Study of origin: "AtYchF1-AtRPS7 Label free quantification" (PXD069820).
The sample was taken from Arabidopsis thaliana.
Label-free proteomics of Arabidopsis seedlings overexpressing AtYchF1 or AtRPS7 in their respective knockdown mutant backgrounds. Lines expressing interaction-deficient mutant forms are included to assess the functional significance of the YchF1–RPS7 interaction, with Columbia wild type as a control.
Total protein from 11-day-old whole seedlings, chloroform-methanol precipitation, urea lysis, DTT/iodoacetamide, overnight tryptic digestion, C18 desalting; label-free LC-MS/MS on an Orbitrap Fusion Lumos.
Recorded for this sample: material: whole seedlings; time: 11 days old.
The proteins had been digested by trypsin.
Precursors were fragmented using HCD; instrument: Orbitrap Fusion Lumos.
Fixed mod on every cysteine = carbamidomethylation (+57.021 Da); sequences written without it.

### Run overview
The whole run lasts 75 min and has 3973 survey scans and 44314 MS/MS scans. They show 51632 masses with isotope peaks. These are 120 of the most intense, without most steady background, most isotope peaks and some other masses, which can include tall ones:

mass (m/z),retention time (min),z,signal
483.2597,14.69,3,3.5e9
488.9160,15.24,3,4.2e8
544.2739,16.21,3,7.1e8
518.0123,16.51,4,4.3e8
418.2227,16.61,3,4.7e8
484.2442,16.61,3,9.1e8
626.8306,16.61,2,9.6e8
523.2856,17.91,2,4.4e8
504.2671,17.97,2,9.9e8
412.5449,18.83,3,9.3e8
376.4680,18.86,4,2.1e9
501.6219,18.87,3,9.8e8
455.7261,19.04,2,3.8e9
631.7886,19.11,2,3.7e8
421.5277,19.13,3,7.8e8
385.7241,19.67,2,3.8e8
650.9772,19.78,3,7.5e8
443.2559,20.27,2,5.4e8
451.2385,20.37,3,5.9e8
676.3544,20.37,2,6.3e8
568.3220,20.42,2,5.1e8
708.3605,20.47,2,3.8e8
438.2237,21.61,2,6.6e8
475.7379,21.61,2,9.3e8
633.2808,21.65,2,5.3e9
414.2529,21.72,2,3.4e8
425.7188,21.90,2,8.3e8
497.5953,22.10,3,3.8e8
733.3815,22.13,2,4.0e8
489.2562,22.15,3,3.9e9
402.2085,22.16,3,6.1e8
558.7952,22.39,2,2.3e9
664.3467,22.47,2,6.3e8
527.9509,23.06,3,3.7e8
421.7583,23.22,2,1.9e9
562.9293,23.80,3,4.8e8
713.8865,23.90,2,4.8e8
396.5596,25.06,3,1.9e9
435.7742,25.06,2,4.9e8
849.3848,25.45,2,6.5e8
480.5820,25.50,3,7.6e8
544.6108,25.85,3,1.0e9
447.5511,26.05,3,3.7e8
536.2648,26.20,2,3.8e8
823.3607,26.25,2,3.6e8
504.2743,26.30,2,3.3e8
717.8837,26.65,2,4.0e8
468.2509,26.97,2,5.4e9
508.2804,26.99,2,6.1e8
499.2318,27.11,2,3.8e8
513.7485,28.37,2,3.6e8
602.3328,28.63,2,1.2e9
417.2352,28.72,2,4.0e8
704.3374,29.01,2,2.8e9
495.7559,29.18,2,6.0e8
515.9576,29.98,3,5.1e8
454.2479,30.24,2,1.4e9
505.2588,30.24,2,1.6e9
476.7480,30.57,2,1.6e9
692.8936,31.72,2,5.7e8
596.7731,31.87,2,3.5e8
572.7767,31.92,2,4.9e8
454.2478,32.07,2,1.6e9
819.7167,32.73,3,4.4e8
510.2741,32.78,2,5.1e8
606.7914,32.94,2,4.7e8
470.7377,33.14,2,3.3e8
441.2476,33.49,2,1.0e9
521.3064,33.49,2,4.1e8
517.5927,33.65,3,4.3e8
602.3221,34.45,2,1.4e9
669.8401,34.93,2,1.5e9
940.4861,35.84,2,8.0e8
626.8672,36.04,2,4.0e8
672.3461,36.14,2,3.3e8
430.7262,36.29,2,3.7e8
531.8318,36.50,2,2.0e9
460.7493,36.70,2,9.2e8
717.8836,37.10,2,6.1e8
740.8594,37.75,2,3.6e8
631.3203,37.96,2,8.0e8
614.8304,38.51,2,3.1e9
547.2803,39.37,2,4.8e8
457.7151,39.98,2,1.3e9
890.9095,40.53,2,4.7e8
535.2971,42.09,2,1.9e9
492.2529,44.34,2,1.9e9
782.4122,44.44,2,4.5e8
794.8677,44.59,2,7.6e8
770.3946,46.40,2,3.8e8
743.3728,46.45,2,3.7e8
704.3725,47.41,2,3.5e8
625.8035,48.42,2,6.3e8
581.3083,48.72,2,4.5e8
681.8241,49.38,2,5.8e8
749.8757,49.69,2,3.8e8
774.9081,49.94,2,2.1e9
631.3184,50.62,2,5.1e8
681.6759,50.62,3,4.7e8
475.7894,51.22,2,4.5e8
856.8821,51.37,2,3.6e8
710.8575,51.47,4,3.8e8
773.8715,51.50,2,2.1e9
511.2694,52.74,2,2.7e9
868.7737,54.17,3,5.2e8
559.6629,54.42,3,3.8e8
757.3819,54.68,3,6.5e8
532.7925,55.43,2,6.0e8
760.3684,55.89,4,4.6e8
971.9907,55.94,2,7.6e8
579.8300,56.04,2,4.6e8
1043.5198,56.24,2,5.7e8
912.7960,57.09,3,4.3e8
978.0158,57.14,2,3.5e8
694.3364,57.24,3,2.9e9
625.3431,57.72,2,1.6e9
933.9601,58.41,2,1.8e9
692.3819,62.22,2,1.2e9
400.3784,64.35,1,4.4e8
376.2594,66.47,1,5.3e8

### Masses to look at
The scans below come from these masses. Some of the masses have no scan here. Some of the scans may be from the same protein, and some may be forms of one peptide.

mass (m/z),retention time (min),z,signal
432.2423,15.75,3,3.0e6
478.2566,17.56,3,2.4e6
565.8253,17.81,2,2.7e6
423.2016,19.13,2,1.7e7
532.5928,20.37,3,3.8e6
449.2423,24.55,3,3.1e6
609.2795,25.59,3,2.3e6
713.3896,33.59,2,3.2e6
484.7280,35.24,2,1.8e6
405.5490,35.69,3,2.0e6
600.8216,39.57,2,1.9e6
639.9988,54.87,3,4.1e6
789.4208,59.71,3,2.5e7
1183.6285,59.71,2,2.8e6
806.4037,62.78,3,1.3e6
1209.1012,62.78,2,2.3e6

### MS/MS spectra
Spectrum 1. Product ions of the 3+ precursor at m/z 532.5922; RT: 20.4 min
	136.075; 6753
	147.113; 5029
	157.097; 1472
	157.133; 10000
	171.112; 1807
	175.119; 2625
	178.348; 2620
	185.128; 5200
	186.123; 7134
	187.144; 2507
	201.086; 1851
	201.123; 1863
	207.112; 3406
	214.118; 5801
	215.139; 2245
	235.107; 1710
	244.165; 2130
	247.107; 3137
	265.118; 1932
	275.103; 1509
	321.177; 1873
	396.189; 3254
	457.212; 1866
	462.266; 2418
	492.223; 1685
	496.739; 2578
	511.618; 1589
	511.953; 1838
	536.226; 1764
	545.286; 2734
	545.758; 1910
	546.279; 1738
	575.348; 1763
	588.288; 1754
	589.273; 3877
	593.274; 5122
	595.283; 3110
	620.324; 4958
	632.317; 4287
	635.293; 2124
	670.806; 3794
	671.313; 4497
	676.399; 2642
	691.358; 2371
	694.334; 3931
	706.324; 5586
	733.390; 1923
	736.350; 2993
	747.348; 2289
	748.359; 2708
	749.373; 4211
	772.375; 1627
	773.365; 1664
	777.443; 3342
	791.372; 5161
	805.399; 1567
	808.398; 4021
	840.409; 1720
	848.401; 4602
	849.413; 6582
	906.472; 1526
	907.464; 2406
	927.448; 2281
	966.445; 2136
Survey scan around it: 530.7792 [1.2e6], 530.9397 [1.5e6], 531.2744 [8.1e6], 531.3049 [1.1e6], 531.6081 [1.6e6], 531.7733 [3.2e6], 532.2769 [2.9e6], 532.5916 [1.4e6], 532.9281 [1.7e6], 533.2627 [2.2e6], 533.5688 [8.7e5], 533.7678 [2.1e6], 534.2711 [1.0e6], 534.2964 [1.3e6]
Explained peaks: 147.11 y1 +K, 840.41 y6, 927.45 y7 +S, 545.76 y8(2+) +Y, 589.27 y9(2+) +S, 670.81 y10(2+) +Y, 706.32 y11(2+) +A, 185.13 b2 +AL, 157.13 a2, 136.08 Imm-Y, 671.31 y10(2+) iso1
Putative peptide: ALAYSYSHQQNWK (0.98)
Protein: Protein IQ-DOMAIN 2 (IQD2, Q93ZH7)

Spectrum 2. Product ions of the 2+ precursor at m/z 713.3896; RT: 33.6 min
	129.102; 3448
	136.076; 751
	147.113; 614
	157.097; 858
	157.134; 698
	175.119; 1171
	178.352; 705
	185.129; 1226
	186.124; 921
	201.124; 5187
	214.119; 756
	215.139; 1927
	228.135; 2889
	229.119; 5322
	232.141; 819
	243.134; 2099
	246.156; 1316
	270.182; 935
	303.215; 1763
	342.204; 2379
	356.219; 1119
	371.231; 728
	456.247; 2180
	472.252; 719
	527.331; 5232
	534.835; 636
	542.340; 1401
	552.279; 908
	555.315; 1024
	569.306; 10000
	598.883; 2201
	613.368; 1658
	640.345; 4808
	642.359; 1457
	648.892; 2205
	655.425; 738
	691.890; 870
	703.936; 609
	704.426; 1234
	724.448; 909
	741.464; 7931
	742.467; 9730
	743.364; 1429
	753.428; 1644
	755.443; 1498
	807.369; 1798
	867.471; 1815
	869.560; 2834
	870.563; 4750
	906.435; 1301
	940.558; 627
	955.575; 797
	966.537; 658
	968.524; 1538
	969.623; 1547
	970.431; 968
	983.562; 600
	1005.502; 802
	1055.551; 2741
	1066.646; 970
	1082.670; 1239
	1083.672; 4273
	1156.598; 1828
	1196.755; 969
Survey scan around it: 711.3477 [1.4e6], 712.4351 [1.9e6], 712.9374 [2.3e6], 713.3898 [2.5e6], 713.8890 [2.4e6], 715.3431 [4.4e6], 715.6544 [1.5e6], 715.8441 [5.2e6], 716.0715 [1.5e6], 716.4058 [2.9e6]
Explained peaks: 175.12 y1 +R, 246.16 y2 +A, 472.25 y4 +PE, 569.31 y5 +P, 640.35 y6 +A, 753.43 y7 +L, 867.47 y8 +N, 968.52 y9 +T, 1055.55 y10 +S, 1156.60 y11 +T, 157.10 b2 +GV, 270.18 b3 +L, 371.23 b4 +T, 552.28 y5-NH3, 129.10 a2
Putative peptide: GVLTSTNLAPPEAR (0.99)
Protein: Probable glucan 1,3-alpha-glucosidase (PSL5, Q9FN05)
Further peaks fit a co-eluting peptide: DIINVKPLIDRK (2+, m/z 712.44): 147.11 y1, 229.12 b2, 303.22 y2, 342.20 b3, 456.25 b4, 555.32 b5, 741.46 y6, 869.56 y7, 1082.67 y9

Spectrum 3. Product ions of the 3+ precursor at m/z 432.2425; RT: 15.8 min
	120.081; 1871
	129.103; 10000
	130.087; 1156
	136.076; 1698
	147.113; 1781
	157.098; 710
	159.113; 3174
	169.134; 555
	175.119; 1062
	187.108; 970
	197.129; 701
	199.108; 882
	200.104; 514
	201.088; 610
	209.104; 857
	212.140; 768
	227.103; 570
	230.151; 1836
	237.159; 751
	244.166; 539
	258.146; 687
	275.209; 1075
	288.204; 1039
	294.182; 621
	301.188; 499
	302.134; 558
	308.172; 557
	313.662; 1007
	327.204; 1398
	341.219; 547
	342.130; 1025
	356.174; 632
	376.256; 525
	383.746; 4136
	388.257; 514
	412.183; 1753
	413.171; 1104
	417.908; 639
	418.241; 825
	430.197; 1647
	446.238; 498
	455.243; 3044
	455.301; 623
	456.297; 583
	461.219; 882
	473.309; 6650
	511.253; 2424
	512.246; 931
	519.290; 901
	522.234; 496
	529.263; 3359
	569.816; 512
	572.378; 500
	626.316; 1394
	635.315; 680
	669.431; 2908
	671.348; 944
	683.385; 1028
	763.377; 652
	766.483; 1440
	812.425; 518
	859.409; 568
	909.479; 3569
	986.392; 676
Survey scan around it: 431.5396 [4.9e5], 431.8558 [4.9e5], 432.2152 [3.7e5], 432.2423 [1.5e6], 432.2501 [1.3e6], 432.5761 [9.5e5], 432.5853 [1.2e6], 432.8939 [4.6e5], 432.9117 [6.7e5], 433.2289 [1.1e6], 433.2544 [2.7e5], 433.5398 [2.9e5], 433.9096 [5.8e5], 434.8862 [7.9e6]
Explained peaks: 147.11 y1 +K, 388.26 y3 +LQ, 683.39 y6 +TGH, 812.43 y7 +E, 909.48 y8 +P, 455.24 y8(2+), 519.29 y9(2+) +K, 569.82 y10(2+) +T, 157.10 b1 +[Carbamyl]-L, 258.15 b2 +T, 130.09 y1-NH3, 446.24 y8-H2O(2+), 129.10 a1, 230.15 a2, 308.17 int. GHL, 327.20 int. TKP, 522.23 int. PETGH, 635.32 int. PETGHL
Putative peptide: [Carbamyl]-LTKPETGHLQK (0.80); or something unlisted (0.20)
Protein: Large ribosomal subunit protein uL3c (RPL3A, Q9SKX4), if the peptide is right

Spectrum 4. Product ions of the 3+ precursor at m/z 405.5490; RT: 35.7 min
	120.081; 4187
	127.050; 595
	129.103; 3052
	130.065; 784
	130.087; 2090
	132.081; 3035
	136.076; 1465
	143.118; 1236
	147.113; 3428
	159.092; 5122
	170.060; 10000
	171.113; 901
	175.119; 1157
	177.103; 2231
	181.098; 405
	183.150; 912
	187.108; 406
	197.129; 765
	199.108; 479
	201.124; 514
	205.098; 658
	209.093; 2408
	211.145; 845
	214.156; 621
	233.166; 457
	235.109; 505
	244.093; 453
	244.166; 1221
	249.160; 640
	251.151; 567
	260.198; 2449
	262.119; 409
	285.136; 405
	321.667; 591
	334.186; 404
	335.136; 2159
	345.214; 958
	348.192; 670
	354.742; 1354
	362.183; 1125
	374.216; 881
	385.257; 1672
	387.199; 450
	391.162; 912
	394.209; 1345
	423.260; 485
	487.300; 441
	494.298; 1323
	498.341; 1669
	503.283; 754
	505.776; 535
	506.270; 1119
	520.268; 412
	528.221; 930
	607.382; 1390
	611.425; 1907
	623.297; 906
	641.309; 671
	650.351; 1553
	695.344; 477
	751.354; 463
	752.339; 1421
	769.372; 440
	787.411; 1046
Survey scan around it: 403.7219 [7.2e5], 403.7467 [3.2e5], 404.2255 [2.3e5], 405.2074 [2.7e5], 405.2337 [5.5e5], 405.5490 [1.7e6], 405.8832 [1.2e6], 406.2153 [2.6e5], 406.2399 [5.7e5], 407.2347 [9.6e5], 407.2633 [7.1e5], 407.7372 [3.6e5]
Explained peaks: 147.11 y1 +K, 260.20 y2 +I, 503.28 y4 +NE, 650.35 y5 +F, 787.41 y6 +H, 394.21 y6(2+), 129.10 y1-H2O, 130.09 y1-NH3, 505.78 y8-H2O(2+), 506.27 y8-NH3(2+), 391.16 int. FNE, 528.22 int. HFNE, 120.08 Imm-F, 159.09 Imm-W
Putative peptide: WQLHFNEIK (0.99)
Protein: Thioredoxin H2 (TRX2, Q38879)

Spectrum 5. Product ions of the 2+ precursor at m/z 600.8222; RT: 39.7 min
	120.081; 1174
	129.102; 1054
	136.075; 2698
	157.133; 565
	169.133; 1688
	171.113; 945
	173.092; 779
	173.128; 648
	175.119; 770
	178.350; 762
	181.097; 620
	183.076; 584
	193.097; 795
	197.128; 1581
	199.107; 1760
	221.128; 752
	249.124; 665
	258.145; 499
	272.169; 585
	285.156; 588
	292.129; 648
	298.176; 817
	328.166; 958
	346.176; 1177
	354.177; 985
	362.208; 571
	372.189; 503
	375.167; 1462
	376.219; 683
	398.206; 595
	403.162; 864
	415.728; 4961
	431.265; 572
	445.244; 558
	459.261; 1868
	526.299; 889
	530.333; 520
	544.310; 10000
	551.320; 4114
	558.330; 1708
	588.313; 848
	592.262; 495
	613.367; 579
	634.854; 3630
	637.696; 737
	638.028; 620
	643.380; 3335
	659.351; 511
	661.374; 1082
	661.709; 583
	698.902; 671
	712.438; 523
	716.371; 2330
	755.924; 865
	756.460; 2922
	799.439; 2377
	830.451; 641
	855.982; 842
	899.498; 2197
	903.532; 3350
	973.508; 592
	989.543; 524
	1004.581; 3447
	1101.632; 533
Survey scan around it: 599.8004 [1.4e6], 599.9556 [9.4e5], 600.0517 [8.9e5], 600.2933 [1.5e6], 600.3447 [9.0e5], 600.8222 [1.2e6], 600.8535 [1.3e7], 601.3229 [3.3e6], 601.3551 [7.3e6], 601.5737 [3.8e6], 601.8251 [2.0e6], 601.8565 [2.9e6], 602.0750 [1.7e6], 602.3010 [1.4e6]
Explained peaks: 175.12 y1 +R, 588.31 y6, 659.35 y7 +A, 716.37 y8 +G, 973.51 y11 +GSI, 285.16 b3 +[Carbamyl]-ALG, 372.19 b4 +S, 354.18 b4-H2O
Putative peptide: [Carbamyl]-ALGSIGAGTTPGR (0.40); or something unlisted (0.60)
Protein: Large ribosomal subunit protein uL3c (RPL3A, Q9SKX4), if the peptide is right

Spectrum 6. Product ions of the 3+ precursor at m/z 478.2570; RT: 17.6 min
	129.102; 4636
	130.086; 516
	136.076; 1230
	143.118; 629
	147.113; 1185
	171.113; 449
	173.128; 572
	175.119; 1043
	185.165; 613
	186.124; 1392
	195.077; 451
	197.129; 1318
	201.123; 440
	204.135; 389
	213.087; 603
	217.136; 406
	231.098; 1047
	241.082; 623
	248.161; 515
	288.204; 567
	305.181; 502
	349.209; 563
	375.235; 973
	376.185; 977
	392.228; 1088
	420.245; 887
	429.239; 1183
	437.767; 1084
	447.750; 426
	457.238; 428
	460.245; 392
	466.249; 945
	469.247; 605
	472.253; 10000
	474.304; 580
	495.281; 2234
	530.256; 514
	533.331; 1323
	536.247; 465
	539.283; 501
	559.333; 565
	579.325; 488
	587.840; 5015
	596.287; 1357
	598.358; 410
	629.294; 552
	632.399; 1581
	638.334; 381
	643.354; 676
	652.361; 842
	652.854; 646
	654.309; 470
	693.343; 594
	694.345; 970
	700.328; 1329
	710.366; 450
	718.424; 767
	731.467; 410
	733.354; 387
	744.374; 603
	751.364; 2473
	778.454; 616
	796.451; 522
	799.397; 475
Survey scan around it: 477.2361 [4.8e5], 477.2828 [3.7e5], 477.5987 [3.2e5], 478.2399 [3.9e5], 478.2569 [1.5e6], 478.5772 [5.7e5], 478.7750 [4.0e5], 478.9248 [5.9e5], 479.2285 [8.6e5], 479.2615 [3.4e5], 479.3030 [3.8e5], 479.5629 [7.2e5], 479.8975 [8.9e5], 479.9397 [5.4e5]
Explained peaks: 175.12 y1 +R, 375.24 y3 +LS, 474.30 y4 +V, 718.42 y6 +PF, 437.77 y7(2+) +R, 495.28 y8(2+) +D, 559.33 y9(2+) +K, 587.84 y10(2+) +G, 392.23 y10(3+), 652.36 y11(2+) +E, 579.33 y10-NH3(2+), 643.35 y11-H2O(2+), 241.08 b2-H2O, 231.10 a2, 472.25 prec-H2O(3+)
Putative peptide: EEGKDRPFVLSR (0.99)
Protein: Probable glucan 1,3-alpha-glucosidase (PSL5, Q9FN05)

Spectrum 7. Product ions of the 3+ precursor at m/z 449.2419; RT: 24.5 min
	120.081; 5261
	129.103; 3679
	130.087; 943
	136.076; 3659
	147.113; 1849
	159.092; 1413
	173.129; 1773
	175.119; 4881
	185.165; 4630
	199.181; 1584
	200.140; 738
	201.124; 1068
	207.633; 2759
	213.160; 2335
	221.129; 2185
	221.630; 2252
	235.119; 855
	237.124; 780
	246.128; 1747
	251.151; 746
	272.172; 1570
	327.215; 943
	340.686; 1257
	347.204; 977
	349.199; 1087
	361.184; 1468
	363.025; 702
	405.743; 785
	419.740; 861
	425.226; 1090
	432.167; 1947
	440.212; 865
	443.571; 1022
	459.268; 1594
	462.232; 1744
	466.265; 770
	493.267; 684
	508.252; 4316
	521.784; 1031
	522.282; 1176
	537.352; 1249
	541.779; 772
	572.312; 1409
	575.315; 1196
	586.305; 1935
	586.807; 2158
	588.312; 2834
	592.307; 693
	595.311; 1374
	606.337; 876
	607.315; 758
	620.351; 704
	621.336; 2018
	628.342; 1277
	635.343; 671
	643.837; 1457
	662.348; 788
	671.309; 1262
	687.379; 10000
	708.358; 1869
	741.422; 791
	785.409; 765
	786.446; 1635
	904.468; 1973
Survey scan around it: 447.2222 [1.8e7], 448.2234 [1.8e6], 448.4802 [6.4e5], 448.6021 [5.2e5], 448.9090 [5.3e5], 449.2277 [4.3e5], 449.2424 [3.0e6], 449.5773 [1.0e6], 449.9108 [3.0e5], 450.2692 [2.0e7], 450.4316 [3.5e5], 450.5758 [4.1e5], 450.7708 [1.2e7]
Explained peaks: 175.12 y1 +R, 361.18 y3 +GE, 508.25 y4 +F, 621.34 y5 +L, 904.47 y7 +PW, 595.31 y9(2+) +RE, 221.63 b3(2+) +RRE, 419.74 b6(2+) +PWL, 493.27 b7(2+) +F, 521.78 b8(2+) +G, 586.31 b9(2+) +E, 425.23 b3-NH3, 522.28 b4-NH3, 708.36 b5-NH3, 443.57 prec-NH3(3+), 120.08 Imm-F, 159.09 Imm-W, 586.81 b9(2+) iso1
Putative peptide: RREPWLFGER (0.99)
Protein: Probable glucan 1,3-alpha-glucosidase (PSL5, Q9FN05)

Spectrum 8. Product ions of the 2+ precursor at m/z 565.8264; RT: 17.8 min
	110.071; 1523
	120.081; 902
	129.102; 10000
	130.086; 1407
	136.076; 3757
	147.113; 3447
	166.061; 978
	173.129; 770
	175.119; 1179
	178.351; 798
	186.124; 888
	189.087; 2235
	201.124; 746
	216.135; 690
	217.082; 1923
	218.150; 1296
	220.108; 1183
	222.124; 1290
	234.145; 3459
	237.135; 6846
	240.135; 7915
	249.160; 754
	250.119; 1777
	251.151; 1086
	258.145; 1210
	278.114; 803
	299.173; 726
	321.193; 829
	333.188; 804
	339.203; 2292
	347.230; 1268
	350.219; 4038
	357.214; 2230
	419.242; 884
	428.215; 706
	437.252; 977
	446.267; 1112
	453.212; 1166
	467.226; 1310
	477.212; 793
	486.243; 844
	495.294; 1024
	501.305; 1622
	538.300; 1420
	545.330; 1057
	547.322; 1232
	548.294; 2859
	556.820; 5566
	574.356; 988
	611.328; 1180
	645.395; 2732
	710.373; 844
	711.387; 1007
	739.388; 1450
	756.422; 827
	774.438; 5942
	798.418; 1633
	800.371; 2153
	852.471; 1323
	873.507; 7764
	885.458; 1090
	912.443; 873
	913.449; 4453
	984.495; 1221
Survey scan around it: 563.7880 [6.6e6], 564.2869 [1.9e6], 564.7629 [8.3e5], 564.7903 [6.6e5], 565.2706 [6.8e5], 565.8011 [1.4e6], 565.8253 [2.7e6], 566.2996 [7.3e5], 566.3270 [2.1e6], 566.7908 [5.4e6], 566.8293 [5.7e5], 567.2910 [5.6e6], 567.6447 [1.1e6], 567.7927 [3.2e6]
Explained peaks: 147.11 y1 +K, 234.15 y2 +S, 347.23 y3 +L, 574.36 y5 +NL, 645.40 y6 +A, 774.44 y7 +E, 873.51 y8 +V, 437.25 y8(2+), 501.31 y9(2+) +K, 258.15 b2 +EK, 357.21 b3 +V, 129.10 y1-H2O, 130.09 y1-NH3, 216.14 y2-H2O, 756.42 y7-H2O, 240.14 b2-H2O, 339.20 b3-H2O, 556.82 prec-H2O(2+), 299.17 int. ANL, 428.22 int. EANL
Putative peptide: EKVEANLLSK (0.99)
Protein: Protein IQ-DOMAIN 2 (IQD2, Q93ZH7)

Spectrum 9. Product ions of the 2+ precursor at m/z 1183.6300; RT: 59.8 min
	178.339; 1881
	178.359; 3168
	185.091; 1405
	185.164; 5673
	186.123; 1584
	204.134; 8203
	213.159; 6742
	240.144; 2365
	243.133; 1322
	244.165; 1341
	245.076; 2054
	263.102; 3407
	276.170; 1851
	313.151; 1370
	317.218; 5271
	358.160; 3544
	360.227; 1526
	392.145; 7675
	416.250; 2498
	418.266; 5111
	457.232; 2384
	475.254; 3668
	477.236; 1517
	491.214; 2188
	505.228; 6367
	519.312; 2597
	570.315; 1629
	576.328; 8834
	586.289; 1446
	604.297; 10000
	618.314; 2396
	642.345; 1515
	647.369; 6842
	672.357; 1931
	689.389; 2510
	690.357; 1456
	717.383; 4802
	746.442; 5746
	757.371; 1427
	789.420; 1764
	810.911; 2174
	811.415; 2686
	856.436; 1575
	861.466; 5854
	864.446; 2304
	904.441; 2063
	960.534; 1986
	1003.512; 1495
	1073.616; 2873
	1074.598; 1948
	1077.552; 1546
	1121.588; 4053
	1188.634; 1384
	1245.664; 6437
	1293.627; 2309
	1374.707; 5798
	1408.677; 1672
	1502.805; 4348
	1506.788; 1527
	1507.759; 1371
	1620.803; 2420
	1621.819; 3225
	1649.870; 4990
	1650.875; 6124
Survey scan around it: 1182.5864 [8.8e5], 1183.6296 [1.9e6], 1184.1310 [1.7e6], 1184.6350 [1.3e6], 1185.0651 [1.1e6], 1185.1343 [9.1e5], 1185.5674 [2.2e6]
Explained peaks: 204.13 y2 +GK, 317.22 y3 +I, 418.27 y4 +T, 519.31 y5 +T, 576.33 y6 +G, 647.37 y7 +A, 746.44 y8 +V, 861.47 y9 +D, 960.53 y10 +V, 1073.62 y11 +L, 1188.63 y12 +D, 1245.66 y13 +G, 1374.71 y14 +E, 1502.81 y15 +K, 1649.87 y16 +F, 1077.55 y20(2+), 213.16 b2 +LV, 360.23 b3 +F, 475.25 b4 +D, 604.30 b5 +E, 717.38 b6 +I, 864.45 b7 +F, 1121.59 b9 +KE, 1293.63 b11 +GD, 1620.80 b14 +LVD, 810.91 b14(2+), 186.12 y2-H2O, 586.29 b5-H2O, 185.16 a2, 689.39 a6, 243.13 int. EI, 245.08 int. DE, 263.10 int. FD, 276.17 int. FK, 358.16 int. DEI, 392.15 int. FDE, 491.21 int. VFDE, 505.23 int. FDEI, 811.42 b14(2+) iso1, 1621.82 b14 iso1, 1650.88 y16 iso1
Putative peptide: LVFDEIFKEGDLVDVAGTTIGK (0.99)
Protein: Large ribosomal subunit protein uL3c (RPL3A, Q9SKX4)

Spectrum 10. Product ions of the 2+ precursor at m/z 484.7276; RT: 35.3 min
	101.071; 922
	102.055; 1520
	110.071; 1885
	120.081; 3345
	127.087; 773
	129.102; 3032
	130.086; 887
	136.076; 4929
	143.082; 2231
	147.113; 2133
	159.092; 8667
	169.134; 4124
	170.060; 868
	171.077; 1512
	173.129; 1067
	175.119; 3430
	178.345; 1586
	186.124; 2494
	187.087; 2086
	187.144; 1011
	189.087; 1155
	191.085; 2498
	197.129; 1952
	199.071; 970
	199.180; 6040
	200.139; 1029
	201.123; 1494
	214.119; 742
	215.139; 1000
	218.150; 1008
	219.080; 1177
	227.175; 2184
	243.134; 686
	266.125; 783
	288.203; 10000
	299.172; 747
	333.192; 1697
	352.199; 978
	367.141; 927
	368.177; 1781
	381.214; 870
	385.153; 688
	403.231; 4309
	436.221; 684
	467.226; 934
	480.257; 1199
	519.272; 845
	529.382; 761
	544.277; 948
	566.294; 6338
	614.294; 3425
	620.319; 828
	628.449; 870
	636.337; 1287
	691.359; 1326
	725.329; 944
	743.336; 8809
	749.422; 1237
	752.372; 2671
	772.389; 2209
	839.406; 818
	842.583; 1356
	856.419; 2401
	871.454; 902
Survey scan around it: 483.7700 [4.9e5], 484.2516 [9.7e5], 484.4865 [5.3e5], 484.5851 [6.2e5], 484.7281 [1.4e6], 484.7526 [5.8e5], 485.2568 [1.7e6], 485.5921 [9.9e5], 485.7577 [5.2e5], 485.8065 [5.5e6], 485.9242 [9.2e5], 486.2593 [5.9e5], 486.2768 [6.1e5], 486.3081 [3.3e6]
Explained peaks: 175.12 y1 +R, 288.20 y2 +L, 403.23 y3 +D, 566.29 y4 +Y, 752.37 y5 +W, 839.41 y6 +S, 368.18 y5-NH3(2+), 199.07 b2-H2O, 385.15 b3-H2O, 102.06 a1, 189.09 a2, 136.08 Imm-Y, 159.09 Imm-W
Putative peptide: ESWYDLR (0.99)
Protein: Probable glucan 1,3-alpha-glucosidase (PSL5, Q9FN05)
Further peaks fit a co-eluting peptide: TLHQPSVATWWK (3+, m/z 485.26): 147.11 y1, 215.14 b2, 333.19 y2, 352.20 b3, 480.26 b4, 519.27 y3, 620.32 y4, 691.36 y5

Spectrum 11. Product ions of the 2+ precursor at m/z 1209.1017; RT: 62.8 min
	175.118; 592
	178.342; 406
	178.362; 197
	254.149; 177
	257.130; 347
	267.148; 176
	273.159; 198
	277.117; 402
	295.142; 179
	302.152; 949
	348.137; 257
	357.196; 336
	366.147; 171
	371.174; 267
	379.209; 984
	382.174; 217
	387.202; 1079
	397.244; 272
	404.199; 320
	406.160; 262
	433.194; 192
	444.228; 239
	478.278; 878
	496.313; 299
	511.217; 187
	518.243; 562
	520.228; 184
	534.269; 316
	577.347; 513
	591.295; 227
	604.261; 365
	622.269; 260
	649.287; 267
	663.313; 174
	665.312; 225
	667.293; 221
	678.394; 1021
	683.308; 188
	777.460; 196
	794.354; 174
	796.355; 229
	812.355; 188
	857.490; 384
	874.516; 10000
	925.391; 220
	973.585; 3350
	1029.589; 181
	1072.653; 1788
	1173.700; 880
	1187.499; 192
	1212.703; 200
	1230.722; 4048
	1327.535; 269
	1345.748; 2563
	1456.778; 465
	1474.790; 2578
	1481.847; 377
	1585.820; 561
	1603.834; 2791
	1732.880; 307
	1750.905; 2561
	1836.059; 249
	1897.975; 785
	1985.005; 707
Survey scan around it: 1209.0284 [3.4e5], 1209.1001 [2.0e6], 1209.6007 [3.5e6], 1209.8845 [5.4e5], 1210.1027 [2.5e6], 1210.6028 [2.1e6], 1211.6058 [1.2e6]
Explained peaks: 175.12 y1 +R, 379.21 y3 +GF, 478.28 y4 +V, 577.35 y5 +V, 678.39 y6 +T, 777.46 y7 +V, 874.52 y8 +P, 973.59 y9 +V, 1072.65 y10 +V, 1173.70 y11 +T, 1230.72 y12 +G, 1345.75 y13 +D, 1474.79 y14 +E, 1603.83 y15 +E, 1750.91 y16 +F, 1897.98 y17 +F, 1985.01 y18 +S, 302.15 b3 +LGM, 433.19 b4 +M, 520.23 b5 +S, 667.29 b6 +F, 857.49 y8-NH3, 1212.70 y12-H2O, 1456.78 y14-H2O, 1585.82 y15-H2O, 1732.88 y16-H2O, 649.29 b6-H2O, 796.36 b7-H2O, 925.39 b8-H2O, 1327.54 b12-H2O, 267.15 int. FF-CO, 277.12 int. FE, 295.14 int. FF, 348.14 int. MSF-H2O, 366.15 int. MSF, 382.17 int. SFF, 397.24 int. TVVP, 406.16 int. FEE, 496.31 int. PVTVV, 511.22 int. SFFE
Putative peptide: LGMMSFFEEDGTVVPVTVVGFR (0.99)
Protein: Large ribosomal subunit protein uL3c (RPL3A, Q9SKX4)

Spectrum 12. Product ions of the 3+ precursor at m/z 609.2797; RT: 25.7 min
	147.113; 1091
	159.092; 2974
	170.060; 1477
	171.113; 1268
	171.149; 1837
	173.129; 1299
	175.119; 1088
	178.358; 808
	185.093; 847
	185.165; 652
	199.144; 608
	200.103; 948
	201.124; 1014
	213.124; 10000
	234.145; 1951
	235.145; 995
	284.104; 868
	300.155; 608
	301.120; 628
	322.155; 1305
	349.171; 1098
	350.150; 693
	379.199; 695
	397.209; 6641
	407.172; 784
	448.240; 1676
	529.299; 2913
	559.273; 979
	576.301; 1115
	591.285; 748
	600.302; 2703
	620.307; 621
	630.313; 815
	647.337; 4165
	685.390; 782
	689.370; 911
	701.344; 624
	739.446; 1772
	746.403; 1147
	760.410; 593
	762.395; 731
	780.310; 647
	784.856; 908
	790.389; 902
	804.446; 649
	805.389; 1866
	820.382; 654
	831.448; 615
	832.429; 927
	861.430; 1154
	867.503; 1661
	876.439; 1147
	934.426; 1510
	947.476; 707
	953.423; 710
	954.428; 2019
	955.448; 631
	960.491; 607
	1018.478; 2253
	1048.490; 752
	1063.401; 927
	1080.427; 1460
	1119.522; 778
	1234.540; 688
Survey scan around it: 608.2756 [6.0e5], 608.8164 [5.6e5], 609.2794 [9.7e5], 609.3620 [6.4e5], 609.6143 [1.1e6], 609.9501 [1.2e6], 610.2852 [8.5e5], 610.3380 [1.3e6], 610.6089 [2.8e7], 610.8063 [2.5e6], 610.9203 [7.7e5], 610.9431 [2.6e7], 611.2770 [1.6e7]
Explained peaks: 147.11 y1 +K, 234.15 y2 +S, 349.17 y3 +D, 448.24 y4 +V, 576.30 y5 +Q, 647.34 y6 +A, 746.40 y7 +V, 861.43 y8 +D, 1119.52 y10 +EE, 1234.54 y11 +D, 820.38 y14(2+) +NYK, 1080.43 b8, 559.27 y5-NH3, 630.31 y6-NH3, 284.10 b2-NH3, 1063.40 b8-NH3, 159.09 Imm-W
Putative peptide: WNYKDEEDVAQVDSK (0.99)
Protein: Probable glucan 1,3-alpha-glucosidase (PSL5, Q9FN05)

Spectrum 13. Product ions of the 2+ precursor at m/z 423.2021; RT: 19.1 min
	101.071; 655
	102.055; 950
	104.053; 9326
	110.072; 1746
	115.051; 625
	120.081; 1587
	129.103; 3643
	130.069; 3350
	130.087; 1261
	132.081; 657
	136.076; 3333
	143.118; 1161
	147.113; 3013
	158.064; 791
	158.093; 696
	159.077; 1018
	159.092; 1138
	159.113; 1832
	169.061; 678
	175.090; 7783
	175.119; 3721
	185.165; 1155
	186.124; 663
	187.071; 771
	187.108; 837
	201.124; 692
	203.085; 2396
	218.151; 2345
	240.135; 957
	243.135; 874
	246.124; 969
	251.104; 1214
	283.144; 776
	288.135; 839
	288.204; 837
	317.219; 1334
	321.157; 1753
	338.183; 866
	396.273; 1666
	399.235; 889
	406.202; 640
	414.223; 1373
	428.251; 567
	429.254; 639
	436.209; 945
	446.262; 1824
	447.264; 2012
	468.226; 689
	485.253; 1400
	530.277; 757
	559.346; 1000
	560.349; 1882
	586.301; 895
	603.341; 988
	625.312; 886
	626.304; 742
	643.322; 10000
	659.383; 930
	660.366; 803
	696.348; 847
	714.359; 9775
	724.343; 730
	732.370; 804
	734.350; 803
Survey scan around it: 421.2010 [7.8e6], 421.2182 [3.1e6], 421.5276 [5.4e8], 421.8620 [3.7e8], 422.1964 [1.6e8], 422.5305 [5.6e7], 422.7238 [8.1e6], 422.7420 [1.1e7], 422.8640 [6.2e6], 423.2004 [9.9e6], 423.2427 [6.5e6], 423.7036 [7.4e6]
Explained peaks: 175.12 y1 +R, 338.18 y2 +Y, 485.25 y3 +F, 586.30 y4 +T, 643.32 y5 +G, 714.36 y6 +A, 203.09 b2 +MA, 158.09 y1-NH3, 321.16 y2-NH3, 468.23 y3-NH3, 625.31 y5-H2O, 696.35 y6-H2O, 175.09 a2, 159.08 int. GT, 104.05 Imm-M, 120.08 Imm-F, 136.08 Imm-Y
Putative peptide: MAGTFYR (0.99)
Protein: Biotin carboxyl carrier protein of acetyl-CoA carboxylase 1, chloroplastic (BCCP1, Q42533) (or a close relative)

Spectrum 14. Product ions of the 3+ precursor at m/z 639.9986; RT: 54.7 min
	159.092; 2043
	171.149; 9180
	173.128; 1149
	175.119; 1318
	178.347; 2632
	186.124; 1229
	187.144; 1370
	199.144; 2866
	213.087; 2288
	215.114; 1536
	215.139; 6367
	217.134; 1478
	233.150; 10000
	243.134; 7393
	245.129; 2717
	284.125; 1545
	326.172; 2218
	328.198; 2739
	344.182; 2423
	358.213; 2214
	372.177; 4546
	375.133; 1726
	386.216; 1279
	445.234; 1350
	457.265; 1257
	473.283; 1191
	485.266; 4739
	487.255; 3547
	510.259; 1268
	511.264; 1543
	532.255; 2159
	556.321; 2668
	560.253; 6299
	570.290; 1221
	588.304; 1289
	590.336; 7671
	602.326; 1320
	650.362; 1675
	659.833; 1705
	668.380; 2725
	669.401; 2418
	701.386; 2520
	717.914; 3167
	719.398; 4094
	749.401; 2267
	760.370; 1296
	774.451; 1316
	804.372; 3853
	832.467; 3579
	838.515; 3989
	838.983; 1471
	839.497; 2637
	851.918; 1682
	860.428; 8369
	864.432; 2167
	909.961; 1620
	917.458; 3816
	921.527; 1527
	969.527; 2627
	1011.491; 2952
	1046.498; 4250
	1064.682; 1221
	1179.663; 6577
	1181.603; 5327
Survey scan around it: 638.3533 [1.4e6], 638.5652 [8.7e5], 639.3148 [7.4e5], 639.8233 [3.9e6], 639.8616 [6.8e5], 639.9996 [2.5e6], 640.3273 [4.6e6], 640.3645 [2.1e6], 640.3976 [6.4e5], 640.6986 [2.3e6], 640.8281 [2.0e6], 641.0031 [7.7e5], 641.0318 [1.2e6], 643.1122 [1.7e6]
Explained peaks: 175.12 y1 +R, 473.28 y4 +QLG, 602.33 y5 +E, 749.40 y6 +F, 1011.49 y8 +FD, 1181.60 y10 +GL, 659.83 y11(2+) +H, 760.37 y13(2+) +NS, 860.43 y15(2+) +SL, 909.96 y16(2+) +V, 199.14 b2 +VV, 215.11 y2-NH3, 328.20 y3-NH3, 851.92 y15-NH3(2+), 171.15 a2
Putative peptide: VVSLNSHGLFDFEQLGR (0.99)
Protein: Probable glucan 1,3-alpha-glucosidase (PSL5, Q9FN05)

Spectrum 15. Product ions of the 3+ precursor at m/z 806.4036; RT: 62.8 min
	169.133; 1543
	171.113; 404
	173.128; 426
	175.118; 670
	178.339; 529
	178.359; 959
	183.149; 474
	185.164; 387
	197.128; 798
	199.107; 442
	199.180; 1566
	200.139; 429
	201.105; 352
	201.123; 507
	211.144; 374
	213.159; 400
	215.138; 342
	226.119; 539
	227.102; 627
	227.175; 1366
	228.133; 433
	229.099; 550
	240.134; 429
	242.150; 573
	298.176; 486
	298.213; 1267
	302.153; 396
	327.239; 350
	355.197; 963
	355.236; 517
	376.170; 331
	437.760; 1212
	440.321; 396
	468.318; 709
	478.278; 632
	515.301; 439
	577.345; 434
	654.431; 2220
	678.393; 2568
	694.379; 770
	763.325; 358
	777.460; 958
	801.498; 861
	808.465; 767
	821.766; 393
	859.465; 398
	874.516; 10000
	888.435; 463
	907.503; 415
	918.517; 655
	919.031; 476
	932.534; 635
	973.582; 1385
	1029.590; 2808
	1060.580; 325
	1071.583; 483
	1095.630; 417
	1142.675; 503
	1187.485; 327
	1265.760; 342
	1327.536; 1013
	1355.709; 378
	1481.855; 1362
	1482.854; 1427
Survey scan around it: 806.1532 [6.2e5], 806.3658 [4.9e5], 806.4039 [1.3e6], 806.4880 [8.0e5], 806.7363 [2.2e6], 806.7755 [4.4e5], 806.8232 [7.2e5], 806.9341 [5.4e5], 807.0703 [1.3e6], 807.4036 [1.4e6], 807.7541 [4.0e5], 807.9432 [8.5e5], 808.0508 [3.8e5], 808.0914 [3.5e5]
Same neutral mass as scan 11, in a different charge state and at about the same time. The peaks in common include that scan's b3, y1, y4, y5, y6, y7, y8 and y9.
Explained peaks: 175.12 y1 +R, 478.28 y4 +VGF, 577.35 y5 +V, 678.39 y6 +T, 777.46 y7 +V, 874.52 y8 +P, 437.76 y8(2+), 973.58 y9 +V, 171.11 b2 +LG, 302.15 b3 +M, 1327.54 b12-H2O, 298.18 int. PVT
Putative peptide: LGMMSFFEEDGTVVPVTVVGFR (0.90)
Protein: Large ribosomal subunit protein uL3c (RPL3A, Q9SKX4)
Further peaks fit a co-eluting peptide: LIALGLPEKPLELPMFPLVLGR (3+, m/z 806.15): 227.18 b2, 298.21 b3, 468.32 b5, 654.43 y6, 801.50 y7, 932.53 y8, 1029.59 y9, 1142.68 y10, 1481.86 y13

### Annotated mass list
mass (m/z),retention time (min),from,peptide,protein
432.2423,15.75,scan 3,[Carbamyl]-LTKPETGHLQK (uncertain),"RPL3A, if the peptide is right"
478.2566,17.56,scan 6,EEGKDRPFVLSR,PSL5
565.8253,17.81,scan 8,EKVEANLLSK,IQD2
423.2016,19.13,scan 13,MAGTFYR,BCCP1 (or a close relative)
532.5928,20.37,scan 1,ALAYSYSHQQNWK,IQD2
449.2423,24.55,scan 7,RREPWLFGER,PSL5
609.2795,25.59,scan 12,WNYKDEEDVAQVDSK,PSL5
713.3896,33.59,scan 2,GVLTSTNLAPPEAR,PSL5
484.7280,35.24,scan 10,ESWYDLR,PSL5
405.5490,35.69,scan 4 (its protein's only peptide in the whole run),WQLHFNEIK,TRX2 (rests on one peptide)
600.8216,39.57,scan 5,[Carbamyl]-ALGSIGAGTTPGR (only a guess),"RPL3A, if the peptide is right"
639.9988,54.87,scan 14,VVSLNSHGLFDFEQLGR,PSL5
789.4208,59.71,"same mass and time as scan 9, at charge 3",LVFDEIFKEGDLVDVAGTTIGK,RPL3A
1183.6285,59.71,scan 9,LVFDEIFKEGDLVDVAGTTIGK,RPL3A
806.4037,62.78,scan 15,LGMMSFFEEDGTVVPVTVVGFR,RPL3A
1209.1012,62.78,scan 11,LGMMSFFEEDGTVVPVTVVGFR,RPL3A

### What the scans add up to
- Scans 1 and 8: 2 peptides of Protein IQ-DOMAIN 2 (IQD2, Q93ZH7). These scans cover residues 216-225 and 235-247 of its 461 residues.
- Scans 2, 6, 7, 10, 12 and 14: 6 peptides of Probable glucan 1,3-alpha-glucosidase (PSL5, Q9FN05). These scans cover residues 173-189, 371-385, 561-572, 653-662, 743-749 and 838-851 of its 921 residues.
- Scans 9, 11 and 15: 2 peptides of Large ribosomal subunit protein uL3c (RPL3A, Q9SKX4). These scans cover residues 63-84 and 151-172 of its 271 residues. Scans 3 and 5 may belong here too.